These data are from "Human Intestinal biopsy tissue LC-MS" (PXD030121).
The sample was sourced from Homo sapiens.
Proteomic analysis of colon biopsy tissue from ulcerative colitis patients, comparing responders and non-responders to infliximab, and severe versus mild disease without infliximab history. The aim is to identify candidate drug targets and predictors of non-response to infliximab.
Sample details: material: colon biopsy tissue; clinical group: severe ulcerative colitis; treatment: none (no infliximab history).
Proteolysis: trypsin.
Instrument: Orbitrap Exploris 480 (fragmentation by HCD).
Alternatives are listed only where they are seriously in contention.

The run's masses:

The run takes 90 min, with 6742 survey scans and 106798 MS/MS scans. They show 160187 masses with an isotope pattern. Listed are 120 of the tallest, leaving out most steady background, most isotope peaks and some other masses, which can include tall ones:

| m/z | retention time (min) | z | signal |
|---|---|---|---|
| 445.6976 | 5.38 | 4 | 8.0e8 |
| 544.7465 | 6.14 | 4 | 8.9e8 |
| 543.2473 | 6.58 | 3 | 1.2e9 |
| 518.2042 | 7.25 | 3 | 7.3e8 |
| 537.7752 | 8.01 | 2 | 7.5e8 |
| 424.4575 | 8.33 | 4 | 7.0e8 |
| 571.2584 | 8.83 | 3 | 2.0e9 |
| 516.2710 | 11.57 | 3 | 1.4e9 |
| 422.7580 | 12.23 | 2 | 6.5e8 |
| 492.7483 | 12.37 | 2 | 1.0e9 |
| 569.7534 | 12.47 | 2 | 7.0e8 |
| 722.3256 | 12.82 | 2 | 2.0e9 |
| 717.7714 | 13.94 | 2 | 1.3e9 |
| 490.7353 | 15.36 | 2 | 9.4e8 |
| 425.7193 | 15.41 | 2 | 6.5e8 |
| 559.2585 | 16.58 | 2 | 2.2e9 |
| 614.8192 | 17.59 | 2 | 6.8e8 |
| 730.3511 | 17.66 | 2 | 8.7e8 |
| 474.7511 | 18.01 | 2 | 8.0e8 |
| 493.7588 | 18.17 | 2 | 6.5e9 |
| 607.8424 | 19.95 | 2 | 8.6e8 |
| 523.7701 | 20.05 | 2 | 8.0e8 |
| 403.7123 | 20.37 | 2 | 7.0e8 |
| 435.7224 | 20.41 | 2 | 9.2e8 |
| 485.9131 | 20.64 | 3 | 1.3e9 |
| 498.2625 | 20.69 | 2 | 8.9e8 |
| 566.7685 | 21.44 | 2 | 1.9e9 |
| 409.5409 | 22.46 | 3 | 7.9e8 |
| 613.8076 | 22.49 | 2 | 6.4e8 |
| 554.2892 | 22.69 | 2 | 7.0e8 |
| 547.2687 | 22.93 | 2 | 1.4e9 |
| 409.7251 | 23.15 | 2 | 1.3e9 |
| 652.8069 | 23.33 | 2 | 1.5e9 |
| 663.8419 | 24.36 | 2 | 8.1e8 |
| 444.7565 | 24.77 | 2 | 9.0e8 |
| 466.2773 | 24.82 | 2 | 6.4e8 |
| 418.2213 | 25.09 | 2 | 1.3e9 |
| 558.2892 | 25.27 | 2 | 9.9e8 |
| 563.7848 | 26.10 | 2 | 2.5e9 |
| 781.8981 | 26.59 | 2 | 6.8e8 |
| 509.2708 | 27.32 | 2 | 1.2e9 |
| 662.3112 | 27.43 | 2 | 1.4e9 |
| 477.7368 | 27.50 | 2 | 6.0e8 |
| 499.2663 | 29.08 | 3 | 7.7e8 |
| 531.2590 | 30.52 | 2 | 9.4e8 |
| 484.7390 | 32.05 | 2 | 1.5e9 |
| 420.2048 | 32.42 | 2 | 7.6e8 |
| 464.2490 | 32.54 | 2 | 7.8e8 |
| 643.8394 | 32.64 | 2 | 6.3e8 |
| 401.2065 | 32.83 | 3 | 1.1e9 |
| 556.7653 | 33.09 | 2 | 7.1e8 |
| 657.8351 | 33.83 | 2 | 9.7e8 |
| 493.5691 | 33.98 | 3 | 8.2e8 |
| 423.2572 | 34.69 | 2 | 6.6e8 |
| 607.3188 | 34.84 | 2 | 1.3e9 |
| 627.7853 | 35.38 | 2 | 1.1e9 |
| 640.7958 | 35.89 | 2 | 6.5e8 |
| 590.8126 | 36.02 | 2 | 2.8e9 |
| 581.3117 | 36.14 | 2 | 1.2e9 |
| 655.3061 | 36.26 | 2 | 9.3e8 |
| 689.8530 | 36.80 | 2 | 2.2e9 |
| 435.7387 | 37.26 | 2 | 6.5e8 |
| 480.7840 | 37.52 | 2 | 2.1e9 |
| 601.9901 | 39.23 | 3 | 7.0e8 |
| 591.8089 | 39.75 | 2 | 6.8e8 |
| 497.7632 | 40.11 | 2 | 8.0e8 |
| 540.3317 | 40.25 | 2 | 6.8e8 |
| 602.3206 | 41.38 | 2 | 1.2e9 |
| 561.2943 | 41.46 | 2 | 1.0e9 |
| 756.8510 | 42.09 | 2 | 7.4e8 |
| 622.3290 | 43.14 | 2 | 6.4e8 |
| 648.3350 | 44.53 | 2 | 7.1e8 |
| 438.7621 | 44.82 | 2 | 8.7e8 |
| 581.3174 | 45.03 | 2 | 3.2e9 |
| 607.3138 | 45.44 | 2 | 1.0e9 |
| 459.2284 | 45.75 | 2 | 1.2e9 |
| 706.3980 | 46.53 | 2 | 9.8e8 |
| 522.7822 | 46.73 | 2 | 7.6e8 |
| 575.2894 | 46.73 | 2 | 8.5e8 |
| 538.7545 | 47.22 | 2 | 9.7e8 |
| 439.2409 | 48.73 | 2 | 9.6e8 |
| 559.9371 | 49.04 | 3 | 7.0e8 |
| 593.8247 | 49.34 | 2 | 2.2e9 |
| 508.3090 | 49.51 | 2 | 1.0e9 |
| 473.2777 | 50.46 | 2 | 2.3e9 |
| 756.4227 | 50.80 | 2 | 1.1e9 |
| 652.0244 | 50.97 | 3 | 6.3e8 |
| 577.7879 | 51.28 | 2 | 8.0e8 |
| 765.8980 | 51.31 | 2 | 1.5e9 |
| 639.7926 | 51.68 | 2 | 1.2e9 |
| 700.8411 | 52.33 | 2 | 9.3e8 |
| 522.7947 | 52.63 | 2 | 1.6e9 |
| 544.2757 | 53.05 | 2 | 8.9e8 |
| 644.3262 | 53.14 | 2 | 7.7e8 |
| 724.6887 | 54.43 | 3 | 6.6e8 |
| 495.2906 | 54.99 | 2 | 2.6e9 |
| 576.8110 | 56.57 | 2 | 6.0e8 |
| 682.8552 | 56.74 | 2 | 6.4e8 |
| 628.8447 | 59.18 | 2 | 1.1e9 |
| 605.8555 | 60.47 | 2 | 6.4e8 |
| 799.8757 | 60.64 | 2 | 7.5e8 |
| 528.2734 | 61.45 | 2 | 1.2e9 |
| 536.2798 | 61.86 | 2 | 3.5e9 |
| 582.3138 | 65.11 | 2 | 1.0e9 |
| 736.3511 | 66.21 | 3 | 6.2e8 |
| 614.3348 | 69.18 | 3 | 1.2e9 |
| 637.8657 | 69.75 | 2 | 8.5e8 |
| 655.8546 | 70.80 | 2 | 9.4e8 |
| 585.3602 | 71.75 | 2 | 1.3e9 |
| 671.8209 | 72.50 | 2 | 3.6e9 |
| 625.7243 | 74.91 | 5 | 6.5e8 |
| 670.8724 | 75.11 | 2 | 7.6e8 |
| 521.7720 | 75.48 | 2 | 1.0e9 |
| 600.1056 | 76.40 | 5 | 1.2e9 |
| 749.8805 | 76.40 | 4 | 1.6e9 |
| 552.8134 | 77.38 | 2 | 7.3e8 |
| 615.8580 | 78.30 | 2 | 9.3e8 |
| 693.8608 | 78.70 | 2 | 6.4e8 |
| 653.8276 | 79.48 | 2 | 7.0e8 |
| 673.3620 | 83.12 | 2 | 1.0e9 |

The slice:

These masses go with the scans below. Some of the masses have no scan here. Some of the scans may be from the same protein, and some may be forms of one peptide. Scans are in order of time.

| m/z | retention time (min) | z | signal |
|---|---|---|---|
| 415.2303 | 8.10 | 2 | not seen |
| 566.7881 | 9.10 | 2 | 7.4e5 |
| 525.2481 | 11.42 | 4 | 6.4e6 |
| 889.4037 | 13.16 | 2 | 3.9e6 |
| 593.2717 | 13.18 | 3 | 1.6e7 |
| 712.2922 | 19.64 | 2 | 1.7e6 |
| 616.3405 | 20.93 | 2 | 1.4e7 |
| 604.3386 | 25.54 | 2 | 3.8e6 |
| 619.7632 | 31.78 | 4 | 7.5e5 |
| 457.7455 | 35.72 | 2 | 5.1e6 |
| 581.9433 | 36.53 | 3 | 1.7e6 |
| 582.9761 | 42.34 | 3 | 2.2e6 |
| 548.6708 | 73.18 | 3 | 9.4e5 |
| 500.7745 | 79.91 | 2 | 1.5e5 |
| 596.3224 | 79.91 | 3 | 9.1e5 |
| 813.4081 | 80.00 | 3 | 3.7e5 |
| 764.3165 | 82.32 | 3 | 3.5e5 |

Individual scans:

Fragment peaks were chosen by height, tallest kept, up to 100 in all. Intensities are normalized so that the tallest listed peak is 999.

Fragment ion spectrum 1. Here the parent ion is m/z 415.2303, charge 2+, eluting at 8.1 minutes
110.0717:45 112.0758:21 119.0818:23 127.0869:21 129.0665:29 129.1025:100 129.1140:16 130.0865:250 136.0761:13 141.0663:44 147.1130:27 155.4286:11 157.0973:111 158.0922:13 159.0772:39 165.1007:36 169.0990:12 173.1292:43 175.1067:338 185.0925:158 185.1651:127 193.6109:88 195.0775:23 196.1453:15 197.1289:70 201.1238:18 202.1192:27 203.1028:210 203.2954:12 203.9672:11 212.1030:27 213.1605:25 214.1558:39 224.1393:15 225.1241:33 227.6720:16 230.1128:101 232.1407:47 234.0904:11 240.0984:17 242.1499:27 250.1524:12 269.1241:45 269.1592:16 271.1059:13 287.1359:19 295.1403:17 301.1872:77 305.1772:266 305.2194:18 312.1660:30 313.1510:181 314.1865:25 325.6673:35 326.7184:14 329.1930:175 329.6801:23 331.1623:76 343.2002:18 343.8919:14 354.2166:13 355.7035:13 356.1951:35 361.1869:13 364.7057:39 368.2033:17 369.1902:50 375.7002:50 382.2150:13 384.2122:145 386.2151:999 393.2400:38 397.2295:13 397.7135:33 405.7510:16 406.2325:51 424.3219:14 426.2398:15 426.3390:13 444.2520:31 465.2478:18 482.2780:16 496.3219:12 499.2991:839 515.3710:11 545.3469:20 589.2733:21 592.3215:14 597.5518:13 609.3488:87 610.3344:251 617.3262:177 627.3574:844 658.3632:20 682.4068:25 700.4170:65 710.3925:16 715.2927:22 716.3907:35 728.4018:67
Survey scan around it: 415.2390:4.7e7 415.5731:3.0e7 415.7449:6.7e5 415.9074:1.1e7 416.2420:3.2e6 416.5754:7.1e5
Call: TTQLGPGR (prob. 0.99)
Fragment matches: 232.14 -> y2; 329.19 -> y3; 386.22 -> y4; 193.61 -> y4^2; 499.30 -> y5; 250.15 -> y5^2; 627.36 -> y6; 314.19 -> y6^2; 728.40 -> y7; 364.71 -> y7^2; 203.10 -> b2; 331.16 -> b3; 158.09 -> y1-NH3; 312.17 -> y3-NH3; 368.20 -> y4-H2O; 369.19 -> y4-NH3; 610.33 -> y6-NH3; 710.39 -> y7-H2O; 355.70 -> y7-H2O^2; 356.20 -> y7-NH3^2; 185.09 -> b2-H2O; 313.15 -> b3-H2O; 426.24 -> b4-H2O; 175.11 -> a2; 202.12 -> internal-TQ-CO; 212.10 -> internal-GPG; 214.16 -> internal-QL-CO; 230.11 -> internal-TQ; 242.15 -> internal-QL; 343.20 -> internal-TQL; 129.11 -> imm. R

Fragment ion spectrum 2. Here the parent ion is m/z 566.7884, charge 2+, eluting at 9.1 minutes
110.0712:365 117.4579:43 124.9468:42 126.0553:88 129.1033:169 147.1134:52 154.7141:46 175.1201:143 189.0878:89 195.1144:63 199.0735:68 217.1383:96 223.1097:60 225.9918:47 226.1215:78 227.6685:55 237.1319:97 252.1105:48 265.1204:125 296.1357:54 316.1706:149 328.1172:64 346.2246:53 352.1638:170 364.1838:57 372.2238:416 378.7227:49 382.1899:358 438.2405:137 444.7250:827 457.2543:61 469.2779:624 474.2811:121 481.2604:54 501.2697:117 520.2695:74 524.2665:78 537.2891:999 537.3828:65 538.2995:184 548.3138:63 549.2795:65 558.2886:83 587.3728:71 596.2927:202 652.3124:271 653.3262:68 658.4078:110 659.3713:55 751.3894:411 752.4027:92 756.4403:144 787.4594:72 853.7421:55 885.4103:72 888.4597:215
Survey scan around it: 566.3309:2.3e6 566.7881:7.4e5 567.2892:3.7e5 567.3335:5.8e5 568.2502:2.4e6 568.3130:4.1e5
Call: MLHVDPHQR (prob. 0.99)
Fragment matches: 175.12 -> y1; 537.29 -> y4; 652.31 -> y5; 751.39 -> y6; 888.46 -> y7; 444.73 -> y7^2; 501.27 -> y8^2; 382.19 -> b3; 481.26 -> b4; 596.29 -> b5; 520.27 -> y4-NH3; 364.18 -> b3-H2O; 217.14 -> a2; 352.16 -> internal-HVD; 110.07 -> imm. H

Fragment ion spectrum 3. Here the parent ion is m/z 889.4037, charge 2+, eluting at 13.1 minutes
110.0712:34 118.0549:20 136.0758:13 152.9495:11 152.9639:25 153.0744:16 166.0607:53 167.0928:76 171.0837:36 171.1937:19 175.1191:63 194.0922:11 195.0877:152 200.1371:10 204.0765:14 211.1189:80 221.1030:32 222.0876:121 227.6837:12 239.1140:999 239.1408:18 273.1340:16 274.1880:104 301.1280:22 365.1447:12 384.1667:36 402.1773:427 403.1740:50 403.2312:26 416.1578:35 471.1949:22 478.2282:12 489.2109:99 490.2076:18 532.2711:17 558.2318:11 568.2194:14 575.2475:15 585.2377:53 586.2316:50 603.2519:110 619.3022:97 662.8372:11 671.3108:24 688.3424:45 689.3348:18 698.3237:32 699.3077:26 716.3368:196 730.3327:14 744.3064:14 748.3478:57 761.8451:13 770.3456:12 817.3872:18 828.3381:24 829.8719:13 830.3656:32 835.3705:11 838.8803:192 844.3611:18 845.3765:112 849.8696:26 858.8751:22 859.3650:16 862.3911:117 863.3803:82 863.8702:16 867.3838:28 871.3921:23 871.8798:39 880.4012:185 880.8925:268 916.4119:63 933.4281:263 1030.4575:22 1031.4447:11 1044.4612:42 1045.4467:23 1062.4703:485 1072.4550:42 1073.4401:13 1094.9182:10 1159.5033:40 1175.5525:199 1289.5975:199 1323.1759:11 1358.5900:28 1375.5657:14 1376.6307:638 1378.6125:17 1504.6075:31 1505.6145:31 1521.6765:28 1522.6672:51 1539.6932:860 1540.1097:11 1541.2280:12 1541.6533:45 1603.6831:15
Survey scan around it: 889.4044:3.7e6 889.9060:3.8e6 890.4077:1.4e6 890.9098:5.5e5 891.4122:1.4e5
Call: THYSNIEANESEEVR (prob. 0.99)
Fragment matches: 175.12 -> y1; 274.19 -> y2; 403.23 -> y3; 532.27 -> y4; 619.30 -> y5; 748.35 -> y6; 862.39 -> y7; 933.43 -> y8; 1062.47 -> y9; 1175.55 -> y10; 1289.60 -> y11; 1376.63 -> y12; 1539.69 -> y13; 770.35 -> y13^2; 838.88 -> y14^2; 239.11 -> b2; 402.18 -> b3; 489.21 -> b4; 603.25 -> b5; 716.34 -> b6; 845.38 -> b7; 916.41 -> b8; 1030.46 -> b9; 1159.50 -> b10; 1375.57 -> b12; 1504.61 -> b13; 1603.68 -> b14; 730.33 -> y6-H2O; 1044.46 -> y9-H2O; 1045.45 -> y9-NH3; 1521.68 -> y13-H2O; 1522.67 -> y13-NH3; 829.87 -> y14-H2O^2; 830.37 -> y14-NH3^2; 221.10 -> b2-H2O; 384.17 -> b3-H2O; 471.19 -> b4-H2O; 585.24 -> b5-H2O; 586.23 -> b5-NH3; 698.32 -> b6-H2O; 699.31 -> b6-NH3; 744.31 -> b13-NH3^2; 211.12 -> a2; 688.34 -> a6; 817.39 -> a7; 880.40 -> p-H2O^2; 880.89 -> p-NH3^2; 273.13 -> internal-HY-CO; 301.13 -> internal-HY; 365.14 -> internal-YSN; 478.23 -> internal-YSNI; 110.07 -> imm. H; 136.08 -> imm. Y; 1505.61 -> b13 iso1

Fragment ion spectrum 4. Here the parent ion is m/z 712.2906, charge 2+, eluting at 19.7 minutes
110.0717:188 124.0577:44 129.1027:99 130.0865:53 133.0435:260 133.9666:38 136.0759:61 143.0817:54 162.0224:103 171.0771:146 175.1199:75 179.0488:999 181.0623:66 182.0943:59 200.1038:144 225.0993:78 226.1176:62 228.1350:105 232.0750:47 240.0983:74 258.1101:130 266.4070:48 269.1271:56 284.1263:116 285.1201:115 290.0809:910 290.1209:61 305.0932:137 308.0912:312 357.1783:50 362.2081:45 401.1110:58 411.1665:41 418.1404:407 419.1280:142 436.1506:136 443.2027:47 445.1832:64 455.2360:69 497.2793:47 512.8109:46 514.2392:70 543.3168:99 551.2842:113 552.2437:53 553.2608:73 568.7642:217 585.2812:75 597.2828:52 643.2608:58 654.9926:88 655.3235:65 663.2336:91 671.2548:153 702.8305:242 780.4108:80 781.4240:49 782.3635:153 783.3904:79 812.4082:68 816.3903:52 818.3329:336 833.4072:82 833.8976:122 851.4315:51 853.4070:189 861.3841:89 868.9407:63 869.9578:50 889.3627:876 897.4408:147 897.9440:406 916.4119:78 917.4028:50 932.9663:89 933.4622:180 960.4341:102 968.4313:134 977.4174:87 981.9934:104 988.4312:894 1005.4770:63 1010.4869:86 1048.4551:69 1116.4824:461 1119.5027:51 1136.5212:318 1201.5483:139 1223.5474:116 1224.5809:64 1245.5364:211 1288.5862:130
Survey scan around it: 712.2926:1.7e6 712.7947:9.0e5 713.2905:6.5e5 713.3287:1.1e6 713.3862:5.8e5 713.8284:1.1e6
Call: SGC[Carbamidomethyl]AASHFAVQEC[Carbamidomethyl] (prob. 0.99)
Fragment matches: 179.05 -> y1; 308.09 -> y2; 436.15 -> y3; 977.42 -> y8; 1048.46 -> y9; 1119.50 -> y10; 305.09 -> b3; 671.25 -> b7; 818.33 -> b8; 889.36 -> b9; 445.18 -> b9^2; 988.43 -> b10; 1116.48 -> b11; 1245.54 -> b12; 290.08 -> y2-H2O; 418.14 -> y3-H2O; 419.13 -> y3-NH3; 643.26 -> a7; 960.43 -> a10; 143.08 -> internal-AA; 225.10 -> internal-SH; 228.14 -> internal-VQ; 232.08 -> internal-C[Carbamidomethyl]A; 240.10 -> internal-QE-H2O; 258.11 -> internal-QE; 357.18 -> internal-VQE; 443.20 -> internal-ASHF; 110.07 -> imm. H; 133.04 -> imm. C(cam)

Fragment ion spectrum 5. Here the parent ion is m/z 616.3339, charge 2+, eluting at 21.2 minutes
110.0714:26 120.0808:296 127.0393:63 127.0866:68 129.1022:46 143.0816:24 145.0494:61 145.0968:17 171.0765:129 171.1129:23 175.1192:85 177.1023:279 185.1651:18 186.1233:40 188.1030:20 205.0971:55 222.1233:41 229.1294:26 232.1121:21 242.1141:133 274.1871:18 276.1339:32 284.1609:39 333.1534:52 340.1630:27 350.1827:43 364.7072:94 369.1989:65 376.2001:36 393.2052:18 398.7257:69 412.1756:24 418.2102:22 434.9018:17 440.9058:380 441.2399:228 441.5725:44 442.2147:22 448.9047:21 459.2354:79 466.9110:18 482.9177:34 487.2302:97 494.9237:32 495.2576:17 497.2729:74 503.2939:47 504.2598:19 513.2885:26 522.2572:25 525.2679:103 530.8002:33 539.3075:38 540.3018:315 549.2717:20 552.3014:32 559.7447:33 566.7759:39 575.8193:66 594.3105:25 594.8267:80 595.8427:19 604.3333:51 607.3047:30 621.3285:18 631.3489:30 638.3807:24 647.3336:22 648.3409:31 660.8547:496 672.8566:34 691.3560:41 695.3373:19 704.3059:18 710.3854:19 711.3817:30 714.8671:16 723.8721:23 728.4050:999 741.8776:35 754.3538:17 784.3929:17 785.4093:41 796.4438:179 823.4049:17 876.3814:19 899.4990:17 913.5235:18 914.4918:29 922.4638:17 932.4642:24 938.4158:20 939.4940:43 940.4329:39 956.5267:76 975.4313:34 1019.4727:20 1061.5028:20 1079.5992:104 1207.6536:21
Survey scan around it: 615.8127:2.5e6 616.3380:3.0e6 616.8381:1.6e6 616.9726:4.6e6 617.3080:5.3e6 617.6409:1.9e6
Call: GAFGK[Carbamyl]PQGTVAR (prob. 0.90)
Fragment matches: 175.12 -> y1; 503.29 -> y5; 631.35 -> y6; 728.41 -> y7; 364.71 -> y7^2; 899.50 -> y8; 956.53 -> y9; 552.30 -> y10^2; 276.13 -> b3; 333.15 -> b4; 504.26 -> b5; 229.13 -> y2-NH3; 711.38 -> y7-NH3; 939.49 -> y9-NH3; 487.23 -> b5-NH3; 376.20 -> internal-FGK[Carbamyl]; 120.08 -> imm. F

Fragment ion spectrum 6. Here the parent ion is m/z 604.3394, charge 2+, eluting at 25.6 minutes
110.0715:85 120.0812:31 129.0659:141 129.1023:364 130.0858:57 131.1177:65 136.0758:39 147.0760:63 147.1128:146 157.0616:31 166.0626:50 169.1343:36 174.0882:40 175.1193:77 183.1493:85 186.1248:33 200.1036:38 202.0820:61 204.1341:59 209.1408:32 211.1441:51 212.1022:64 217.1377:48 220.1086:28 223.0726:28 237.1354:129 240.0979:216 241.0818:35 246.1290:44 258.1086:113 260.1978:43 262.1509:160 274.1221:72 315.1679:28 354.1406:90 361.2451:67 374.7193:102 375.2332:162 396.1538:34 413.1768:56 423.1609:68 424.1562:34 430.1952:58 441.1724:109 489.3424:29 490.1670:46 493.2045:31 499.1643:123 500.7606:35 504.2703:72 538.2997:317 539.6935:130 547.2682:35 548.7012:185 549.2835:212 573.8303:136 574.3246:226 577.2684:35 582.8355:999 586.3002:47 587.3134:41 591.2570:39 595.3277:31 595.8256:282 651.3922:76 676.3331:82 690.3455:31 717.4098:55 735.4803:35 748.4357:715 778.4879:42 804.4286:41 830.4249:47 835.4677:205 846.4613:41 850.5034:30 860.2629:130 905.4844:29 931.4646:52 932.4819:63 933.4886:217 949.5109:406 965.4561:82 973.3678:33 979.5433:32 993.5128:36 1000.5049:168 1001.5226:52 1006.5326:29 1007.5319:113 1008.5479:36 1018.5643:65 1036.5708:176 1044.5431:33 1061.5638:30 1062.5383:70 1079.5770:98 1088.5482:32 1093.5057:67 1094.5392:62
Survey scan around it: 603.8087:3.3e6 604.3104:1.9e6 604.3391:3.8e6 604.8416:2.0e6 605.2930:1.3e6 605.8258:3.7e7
Call: KGEDFVK[Carbamyl]TLK (prob. 0.40); none of these (prob. 0.60)
Fragment matches: 147.11 -> y1; 260.20 -> y2; 361.25 -> y3; 778.49 -> y6; 1079.58 -> y9; 186.12 -> b2; 315.17 -> b3; 430.20 -> b4; 577.27 -> b5; 676.33 -> b6; 1061.56 -> b9; 129.10 -> y1-H2O; 130.09 -> y1-NH3; 931.46 -> b8-NH3; 1044.54 -> b9-NH3; 595.83 -> p-NH3^2; 120.08 -> imm. F

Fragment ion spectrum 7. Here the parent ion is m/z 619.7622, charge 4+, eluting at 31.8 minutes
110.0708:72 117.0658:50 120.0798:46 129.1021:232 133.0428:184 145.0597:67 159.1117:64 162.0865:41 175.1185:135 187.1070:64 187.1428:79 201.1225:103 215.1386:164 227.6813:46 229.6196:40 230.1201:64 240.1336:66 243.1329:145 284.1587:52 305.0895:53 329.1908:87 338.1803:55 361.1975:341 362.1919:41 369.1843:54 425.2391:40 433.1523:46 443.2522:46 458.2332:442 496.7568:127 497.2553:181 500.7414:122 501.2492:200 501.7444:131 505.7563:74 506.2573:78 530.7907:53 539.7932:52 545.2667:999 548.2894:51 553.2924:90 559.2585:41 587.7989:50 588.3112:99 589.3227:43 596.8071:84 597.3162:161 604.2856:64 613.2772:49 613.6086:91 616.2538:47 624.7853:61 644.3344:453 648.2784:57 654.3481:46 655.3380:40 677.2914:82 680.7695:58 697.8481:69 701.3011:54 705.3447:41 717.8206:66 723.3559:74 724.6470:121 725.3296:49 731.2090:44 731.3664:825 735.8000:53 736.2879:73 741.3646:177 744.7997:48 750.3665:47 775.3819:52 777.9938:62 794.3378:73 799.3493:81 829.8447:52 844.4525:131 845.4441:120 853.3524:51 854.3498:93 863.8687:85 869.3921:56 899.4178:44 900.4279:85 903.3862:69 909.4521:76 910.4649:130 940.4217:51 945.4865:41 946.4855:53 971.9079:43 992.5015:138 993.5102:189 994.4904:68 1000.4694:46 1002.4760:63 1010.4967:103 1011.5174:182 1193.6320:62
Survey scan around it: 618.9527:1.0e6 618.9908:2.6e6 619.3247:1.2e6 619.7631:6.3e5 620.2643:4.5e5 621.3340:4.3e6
Call: SGC[Carbamidomethyl]AASHFAVQEC[Carbamidomethyl]MAQHQDWR (prob. 0.99)
Fragment matches: 175.12 -> y1; 361.20 -> y2; 604.29 -> y4; 869.39 -> y6; 940.42 -> y7; 616.25 -> y9^2; 680.77 -> y10^2; 744.80 -> y11^2; 794.34 -> y12^2; 829.84 -> y13^2; 903.39 -> y14^2; 971.91 -> y15^2; 648.28 -> y15^3; 677.29 -> y16^3; 724.65 -> y18^3; 777.99 -> y19^3; 145.06 -> b2; 305.09 -> b3; 735.80 -> y11-H2O^2; 736.29 -> y11-NH3^2; 117.07 -> a2; 110.07 -> imm. H; 120.08 -> imm. F; 133.04 -> imm. C(cam)

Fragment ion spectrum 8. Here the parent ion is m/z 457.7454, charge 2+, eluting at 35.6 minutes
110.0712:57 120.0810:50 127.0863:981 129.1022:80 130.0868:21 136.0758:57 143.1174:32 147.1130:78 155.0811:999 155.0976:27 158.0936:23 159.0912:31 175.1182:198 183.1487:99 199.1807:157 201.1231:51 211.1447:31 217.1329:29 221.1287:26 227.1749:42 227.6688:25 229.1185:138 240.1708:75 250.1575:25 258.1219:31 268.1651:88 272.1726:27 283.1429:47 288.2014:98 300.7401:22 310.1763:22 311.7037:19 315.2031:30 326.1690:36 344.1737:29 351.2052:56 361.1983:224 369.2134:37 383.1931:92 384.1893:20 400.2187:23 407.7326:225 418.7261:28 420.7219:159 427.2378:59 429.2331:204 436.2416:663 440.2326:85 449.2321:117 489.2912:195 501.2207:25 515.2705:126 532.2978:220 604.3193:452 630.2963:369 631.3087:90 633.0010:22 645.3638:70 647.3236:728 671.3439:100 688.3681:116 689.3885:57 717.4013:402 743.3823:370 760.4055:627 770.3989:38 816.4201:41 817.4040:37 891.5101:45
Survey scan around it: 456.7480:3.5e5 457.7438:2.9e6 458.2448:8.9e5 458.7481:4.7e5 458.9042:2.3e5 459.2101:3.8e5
Call: GPLDK[Carbamyl]WR (prob. 0.90)
Fragment matches: 175.12 -> y1; 361.20 -> y2; 532.30 -> y3; 647.32 -> y4; 760.41 -> y5; 429.23 -> y6^2; 155.08 -> b2; 268.17 -> b3; 383.19 -> b4; 158.09 -> y1-NH3; 344.17 -> y2-NH3; 515.27 -> y3-NH3; 630.30 -> y4-NH3; 743.38 -> y5-NH3; 420.72 -> y6-NH3^2; 250.16 -> b3-H2O; 127.09 -> a2; 240.17 -> a3; 449.23 -> p-NH3^2; 183.15 -> internal-PL-CO; 201.12 -> internal-LD-CO; 211.14 -> internal-PL; 229.12 -> internal-LD; 326.17 -> internal-PLD; 400.22 -> internal-LDK[Carbamyl]; 159.09 -> imm. W

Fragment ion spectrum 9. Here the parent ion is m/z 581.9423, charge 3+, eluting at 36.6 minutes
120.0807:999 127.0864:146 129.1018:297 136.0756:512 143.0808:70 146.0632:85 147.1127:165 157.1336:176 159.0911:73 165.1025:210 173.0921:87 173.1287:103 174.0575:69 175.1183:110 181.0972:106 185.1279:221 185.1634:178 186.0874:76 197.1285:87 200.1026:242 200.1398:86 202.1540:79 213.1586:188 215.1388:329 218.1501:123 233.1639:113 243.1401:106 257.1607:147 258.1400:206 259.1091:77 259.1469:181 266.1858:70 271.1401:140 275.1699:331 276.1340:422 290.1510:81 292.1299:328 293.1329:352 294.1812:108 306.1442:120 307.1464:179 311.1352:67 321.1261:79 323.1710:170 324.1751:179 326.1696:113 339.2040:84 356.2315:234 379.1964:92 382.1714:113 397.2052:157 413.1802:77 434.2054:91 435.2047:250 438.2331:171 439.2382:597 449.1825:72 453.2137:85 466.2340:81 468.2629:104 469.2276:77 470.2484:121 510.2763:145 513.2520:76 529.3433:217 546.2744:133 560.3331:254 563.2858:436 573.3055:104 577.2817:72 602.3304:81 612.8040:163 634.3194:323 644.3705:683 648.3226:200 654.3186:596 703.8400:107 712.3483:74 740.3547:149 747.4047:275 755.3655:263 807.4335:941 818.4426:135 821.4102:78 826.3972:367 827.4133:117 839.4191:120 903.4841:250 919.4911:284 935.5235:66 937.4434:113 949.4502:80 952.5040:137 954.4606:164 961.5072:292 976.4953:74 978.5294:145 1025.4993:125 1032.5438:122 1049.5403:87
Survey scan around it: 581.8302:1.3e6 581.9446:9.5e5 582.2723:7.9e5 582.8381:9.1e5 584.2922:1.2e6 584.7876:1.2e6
Call: [Acetyl]-MFQAAGAAQATPSHDAK (prob. 0.99)
Fragment matches: 147.11 -> y1; 218.15 -> y2; 654.32 -> y6; 755.37 -> y7; 826.40 -> y8; 954.46 -> y9; 1025.50 -> y10; 513.25 -> y10^2; 577.28 -> y12^2; 612.80 -> y13^2; 648.32 -> y14^2; 712.35 -> y15^2; 174.06 -> b1; 321.13 -> b2; 449.18 -> b3; 129.10 -> y1-H2O; 200.14 -> y2-H2O; 937.44 -> y9-NH3; 703.84 -> y15-NH3^2; 146.06 -> a1; 293.13 -> a2; 200.10 -> internal-AAG; 271.14 -> internal-QAA; 120.08 -> imm. F
Likely also present: EITALAPSTMK (2+), giving 466.23 -> y4; 563.29 -> y5; 634.32 -> y6; 747.40 -> y7; 818.44 -> y8; 919.49 -> y9

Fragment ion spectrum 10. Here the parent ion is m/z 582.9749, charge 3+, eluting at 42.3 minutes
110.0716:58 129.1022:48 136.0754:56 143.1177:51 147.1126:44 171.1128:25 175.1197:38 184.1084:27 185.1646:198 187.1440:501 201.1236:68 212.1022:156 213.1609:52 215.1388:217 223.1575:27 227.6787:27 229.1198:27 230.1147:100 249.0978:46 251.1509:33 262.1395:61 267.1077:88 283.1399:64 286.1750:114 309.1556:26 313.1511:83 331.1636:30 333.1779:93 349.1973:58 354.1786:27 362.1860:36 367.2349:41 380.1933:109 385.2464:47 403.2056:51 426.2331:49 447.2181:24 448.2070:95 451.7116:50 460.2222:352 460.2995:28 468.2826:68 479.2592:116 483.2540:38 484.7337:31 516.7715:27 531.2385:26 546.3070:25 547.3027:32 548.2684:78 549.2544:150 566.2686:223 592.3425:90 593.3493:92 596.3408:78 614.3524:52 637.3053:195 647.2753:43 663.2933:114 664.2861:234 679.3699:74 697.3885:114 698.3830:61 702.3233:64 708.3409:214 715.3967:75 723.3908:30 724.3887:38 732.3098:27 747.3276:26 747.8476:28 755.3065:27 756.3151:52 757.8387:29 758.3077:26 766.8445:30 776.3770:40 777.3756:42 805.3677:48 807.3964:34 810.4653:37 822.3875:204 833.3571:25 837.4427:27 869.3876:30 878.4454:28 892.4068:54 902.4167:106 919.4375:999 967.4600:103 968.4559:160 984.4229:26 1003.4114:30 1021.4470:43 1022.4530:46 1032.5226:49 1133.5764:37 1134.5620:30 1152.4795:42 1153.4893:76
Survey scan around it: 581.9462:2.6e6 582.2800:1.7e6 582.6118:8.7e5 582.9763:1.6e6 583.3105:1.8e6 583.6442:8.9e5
Call: TIAVTQTLPNAAYNNR (prob. 0.99)
Fragment matches: 175.12 -> y1; 403.21 -> y3; 566.27 -> y4; 637.31 -> y5; 708.34 -> y6; 822.39 -> y7; 919.44 -> y8; 460.22 -> y8^2; 1032.52 -> y9; 516.77 -> y9^2; 1133.58 -> y10; 215.14 -> b2; 286.18 -> b3; 385.25 -> b4; 614.35 -> b6; 715.40 -> b7; 805.37 -> y7-NH3; 902.42 -> y8-NH3; 451.71 -> y8-NH3^2; 367.23 -> b4-H2O; 468.28 -> b5-H2O; 596.34 -> b6-H2O; 697.39 -> b7-H2O; 810.47 -> b8-H2O; 187.14 -> a2; 143.12 -> internal-AV-CO; 171.11 -> internal-AV; 184.11 -> internal-PN-CO; 201.12 -> internal-VT; 212.10 -> internal-PN; 230.11 -> internal-TQ; 283.14 -> internal-PNA; 313.15 -> internal-TQT-H2O; 331.16 -> internal-TQT; 354.18 -> internal-PNAA; 426.23 -> internal-TLPN; 136.08 -> imm. Y

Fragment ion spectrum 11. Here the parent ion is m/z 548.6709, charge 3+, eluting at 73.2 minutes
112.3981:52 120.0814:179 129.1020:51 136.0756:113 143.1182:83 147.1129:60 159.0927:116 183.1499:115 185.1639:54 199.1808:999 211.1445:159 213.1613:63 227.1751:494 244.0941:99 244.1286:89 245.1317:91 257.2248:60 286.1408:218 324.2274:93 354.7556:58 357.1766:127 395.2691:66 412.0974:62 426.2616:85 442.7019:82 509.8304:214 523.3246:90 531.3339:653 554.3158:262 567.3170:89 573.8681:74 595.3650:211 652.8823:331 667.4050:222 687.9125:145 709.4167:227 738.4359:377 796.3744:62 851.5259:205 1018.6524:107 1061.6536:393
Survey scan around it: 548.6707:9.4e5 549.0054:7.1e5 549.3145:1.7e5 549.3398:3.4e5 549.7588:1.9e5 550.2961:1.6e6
Call: LLLDGAPLIAIHK[Carbamyl]AR (prob. 0.85); none of these (prob. 0.15)
Fragment matches: 554.32 -> y4; 667.41 -> y5; 738.44 -> y6; 851.53 -> y7; 426.26 -> y7^2; 1061.65 -> y9; 531.33 -> y9^2; 595.37 -> y11^2; 652.88 -> y12^2; 709.42 -> y13^2; 227.18 -> b2; 199.18 -> a2; 183.15 -> internal-PL-CO; 211.14 -> internal-PL; 244.09 -> internal-DGA; 286.14 -> internal-LDG; 324.23 -> internal-PLI; 357.18 -> internal-LDGA

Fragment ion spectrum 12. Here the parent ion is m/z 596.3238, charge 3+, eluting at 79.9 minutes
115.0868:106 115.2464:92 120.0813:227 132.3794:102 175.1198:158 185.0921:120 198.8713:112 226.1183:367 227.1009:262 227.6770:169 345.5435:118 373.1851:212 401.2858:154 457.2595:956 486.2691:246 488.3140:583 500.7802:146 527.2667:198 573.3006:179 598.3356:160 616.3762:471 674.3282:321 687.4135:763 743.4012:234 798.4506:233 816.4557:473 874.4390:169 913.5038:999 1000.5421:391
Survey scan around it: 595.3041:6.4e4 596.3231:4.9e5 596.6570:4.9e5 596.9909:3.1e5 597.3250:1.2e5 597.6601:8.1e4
Call: LGMPQFLSPEAQSLLR (prob. 0.99)
Fragment matches: 175.12 -> y1; 401.29 -> y3; 488.31 -> y4; 616.38 -> y5; 687.41 -> y6; 816.46 -> y7; 913.50 -> y8; 457.26 -> y8^2; 1000.54 -> y9; 500.78 -> y9^2; 743.40 -> y13^2; 527.27 -> b5; 674.33 -> b6; 874.44 -> b8; 798.45 -> y7-H2O; 185.09 -> internal-SP; 226.12 -> internal-PQ; 227.10 -> internal-PE; 373.19 -> internal-PQF; 486.27 -> internal-PQFL; 573.30 -> internal-PQFLS; 120.08 -> imm. F

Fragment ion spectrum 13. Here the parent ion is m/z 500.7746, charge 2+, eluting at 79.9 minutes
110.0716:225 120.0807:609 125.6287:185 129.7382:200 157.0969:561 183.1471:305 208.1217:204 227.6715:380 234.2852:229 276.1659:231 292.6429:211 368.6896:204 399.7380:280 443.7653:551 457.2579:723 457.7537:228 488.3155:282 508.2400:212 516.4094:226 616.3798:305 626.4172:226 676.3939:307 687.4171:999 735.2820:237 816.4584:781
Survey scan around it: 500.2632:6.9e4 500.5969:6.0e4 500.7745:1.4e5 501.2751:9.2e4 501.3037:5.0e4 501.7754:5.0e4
Against scan 12, the neutral mass is about 786.41 Da lighter. The two peak together, so the shorter may have broken off the longer in the ion source. Recurring here: scan 12's y4, y5, y6, y7 and y8^2.
Call: SPEAQSLLR (prob. 0.99)
Fragment matches: 488.32 -> y4; 616.38 -> y5; 687.42 -> y6; 816.46 -> y7; 457.26 -> y8^2; 157.10 -> a2

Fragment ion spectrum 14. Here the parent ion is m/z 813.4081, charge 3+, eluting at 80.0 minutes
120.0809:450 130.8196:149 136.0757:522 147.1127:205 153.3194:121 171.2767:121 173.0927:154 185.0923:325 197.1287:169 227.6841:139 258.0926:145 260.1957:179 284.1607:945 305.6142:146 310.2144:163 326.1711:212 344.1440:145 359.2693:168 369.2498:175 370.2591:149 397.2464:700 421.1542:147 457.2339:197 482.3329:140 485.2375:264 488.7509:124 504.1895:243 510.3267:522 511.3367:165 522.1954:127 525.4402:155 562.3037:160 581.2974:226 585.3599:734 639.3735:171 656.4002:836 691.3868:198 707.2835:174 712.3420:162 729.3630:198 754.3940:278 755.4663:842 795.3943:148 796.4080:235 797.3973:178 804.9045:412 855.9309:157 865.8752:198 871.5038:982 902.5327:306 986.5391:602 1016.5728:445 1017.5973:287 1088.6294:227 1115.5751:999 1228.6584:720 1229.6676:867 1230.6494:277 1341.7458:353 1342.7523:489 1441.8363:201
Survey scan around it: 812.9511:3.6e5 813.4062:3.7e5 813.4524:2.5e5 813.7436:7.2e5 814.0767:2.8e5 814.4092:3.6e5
Call: AENGLLMTPC[Carbamidomethyl]YTANFVAPEVLK (prob. 0.99)
Fragment matches: 147.11 -> y1; 260.20 -> y2; 359.27 -> y3; 585.36 -> y5; 656.40 -> y6; 755.47 -> y7; 902.53 -> y8; 1016.57 -> y9; 804.90 -> y14^2; 485.24 -> b5; 729.36 -> b7; 639.37 -> y6-NH3; 796.41 -> y14-NH3^2; 581.30 -> b6-NH3; 712.34 -> b7-NH3; 173.09 -> a2; 326.17 -> internal-PEV; 421.15 -> internal-PC[Carbamidomethyl]Y; 707.28 -> internal-PC[Carbamidomethyl]YTAN; 120.08 -> imm. F; 136.08 -> imm. Y

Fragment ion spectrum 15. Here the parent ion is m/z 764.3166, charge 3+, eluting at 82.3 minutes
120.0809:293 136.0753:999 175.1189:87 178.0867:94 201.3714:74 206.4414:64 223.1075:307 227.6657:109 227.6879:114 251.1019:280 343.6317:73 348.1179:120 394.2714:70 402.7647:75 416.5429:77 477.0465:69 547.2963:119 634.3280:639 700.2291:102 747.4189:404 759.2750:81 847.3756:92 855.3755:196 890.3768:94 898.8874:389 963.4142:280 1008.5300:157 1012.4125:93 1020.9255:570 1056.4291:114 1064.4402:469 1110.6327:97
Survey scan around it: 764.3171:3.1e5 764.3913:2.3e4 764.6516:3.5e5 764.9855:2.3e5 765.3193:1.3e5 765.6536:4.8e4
Call: YSDESGNMDFDNFISC[Carbamidomethyl]LVR + a sodium ion in place of a proton (+21.982 Da) (site open) (prob. 0.90)
Fragment matches: 175.12 -> y1; 547.30 -> y4; 634.33 -> y5; 747.42 -> y6; 1008.53 -> y8; 855.38 -> y14^2; 898.89 -> y15^2; 963.41 -> y16^2; 1020.93 -> y17^2; 1064.44 -> y18^2; 251.10 -> b2; 890.38 -> y15-NH3^2; 1012.41 -> y17-NH3^2; 348.12 -> b3-H2O; 223.11 -> a2; 120.08 -> imm. F; 136.08 -> imm. Y

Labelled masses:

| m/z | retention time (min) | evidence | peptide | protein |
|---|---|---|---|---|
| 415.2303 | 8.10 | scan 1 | TTQLGPGR | DNAJB11 (or a close relative) |
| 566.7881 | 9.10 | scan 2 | MLHVDPHQR | RPS6KA3 (or a close relative) |
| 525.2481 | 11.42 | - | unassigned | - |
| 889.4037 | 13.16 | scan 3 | THYSNIEANESEEVR | CAPNS1 |
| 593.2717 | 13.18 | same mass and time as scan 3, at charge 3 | THYSNIEANESEEVR | CAPNS1 |
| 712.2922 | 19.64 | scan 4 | SGC[Carbamidomethyl]AASHFAVQEC[Carbamidomethyl] | COA4 |
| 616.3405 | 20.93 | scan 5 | GAFGK[Carbamyl]PQGTVAR | RPL10 (or a close relative) |
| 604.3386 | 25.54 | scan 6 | KGEDFVK[Carbamyl]TLK (only a guess) | MDH2, if the peptide is right |
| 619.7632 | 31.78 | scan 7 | SGC[Carbamidomethyl]AASHFAVQEC[Carbamidomethyl]MAQHQDWR | COA4 |
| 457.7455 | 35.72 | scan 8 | GPLDK[Carbamyl]WR | RPL10 (or a close relative) |
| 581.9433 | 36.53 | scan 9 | [Acetyl]-MFQAAGAAQATPSHDAK | LIMD2 |
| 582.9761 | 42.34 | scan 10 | TIAVTQTLPNAAYNNR | OLFM4 |
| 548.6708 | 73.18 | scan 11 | LLLDGAPLIAIHK[Carbamyl]AR | HDHD2 |
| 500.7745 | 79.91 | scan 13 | SPEAQSLLR | RPS6KA3 |
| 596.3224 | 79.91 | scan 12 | LGMPQFLSPEAQSLLR | RPS6KA3 |
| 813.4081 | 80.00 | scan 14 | AENGLLMTPC[Carbamidomethyl]YTANFVAPEVLK | RPS6KA3 (or a close relative) |
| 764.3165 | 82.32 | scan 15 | YSDESGNMDFDNFISC[Carbamidomethyl]LVR plus a sodium ion in place of a proton (+21.982 Da), site not determined | CAPNS1 |

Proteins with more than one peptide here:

- Scans 2, 12, 13 and 14: 4 peptides of Ribosomal protein S6 kinase alpha-3 (RPS6KA3, P51812). These scans cover residues 285-300, 570-591 and 659-667 of its 740 residues. 2 of the peptides could also come from a close relative.
- Scans 3 and 15: 2 peptides of Calpain small subunit 1 (CAPNS1, P04632). These scans cover residues 85-99 and 217-235 of its 268 residues.
- Scans 4 and 7: 2 peptides of Cytochrome c oxidase assembly factor 4 homolog, mitochondrial (COA4, Q9NYJ1). These scans cover residues 32-52 of its 87 residues.
- Scans 5 and 8: 2 peptides of Large ribosomal subunit protein uL16 (RPL10, P27635). These scans cover residues 117-128 and 204-210 of its 214 residues. Each could also come from a close relative.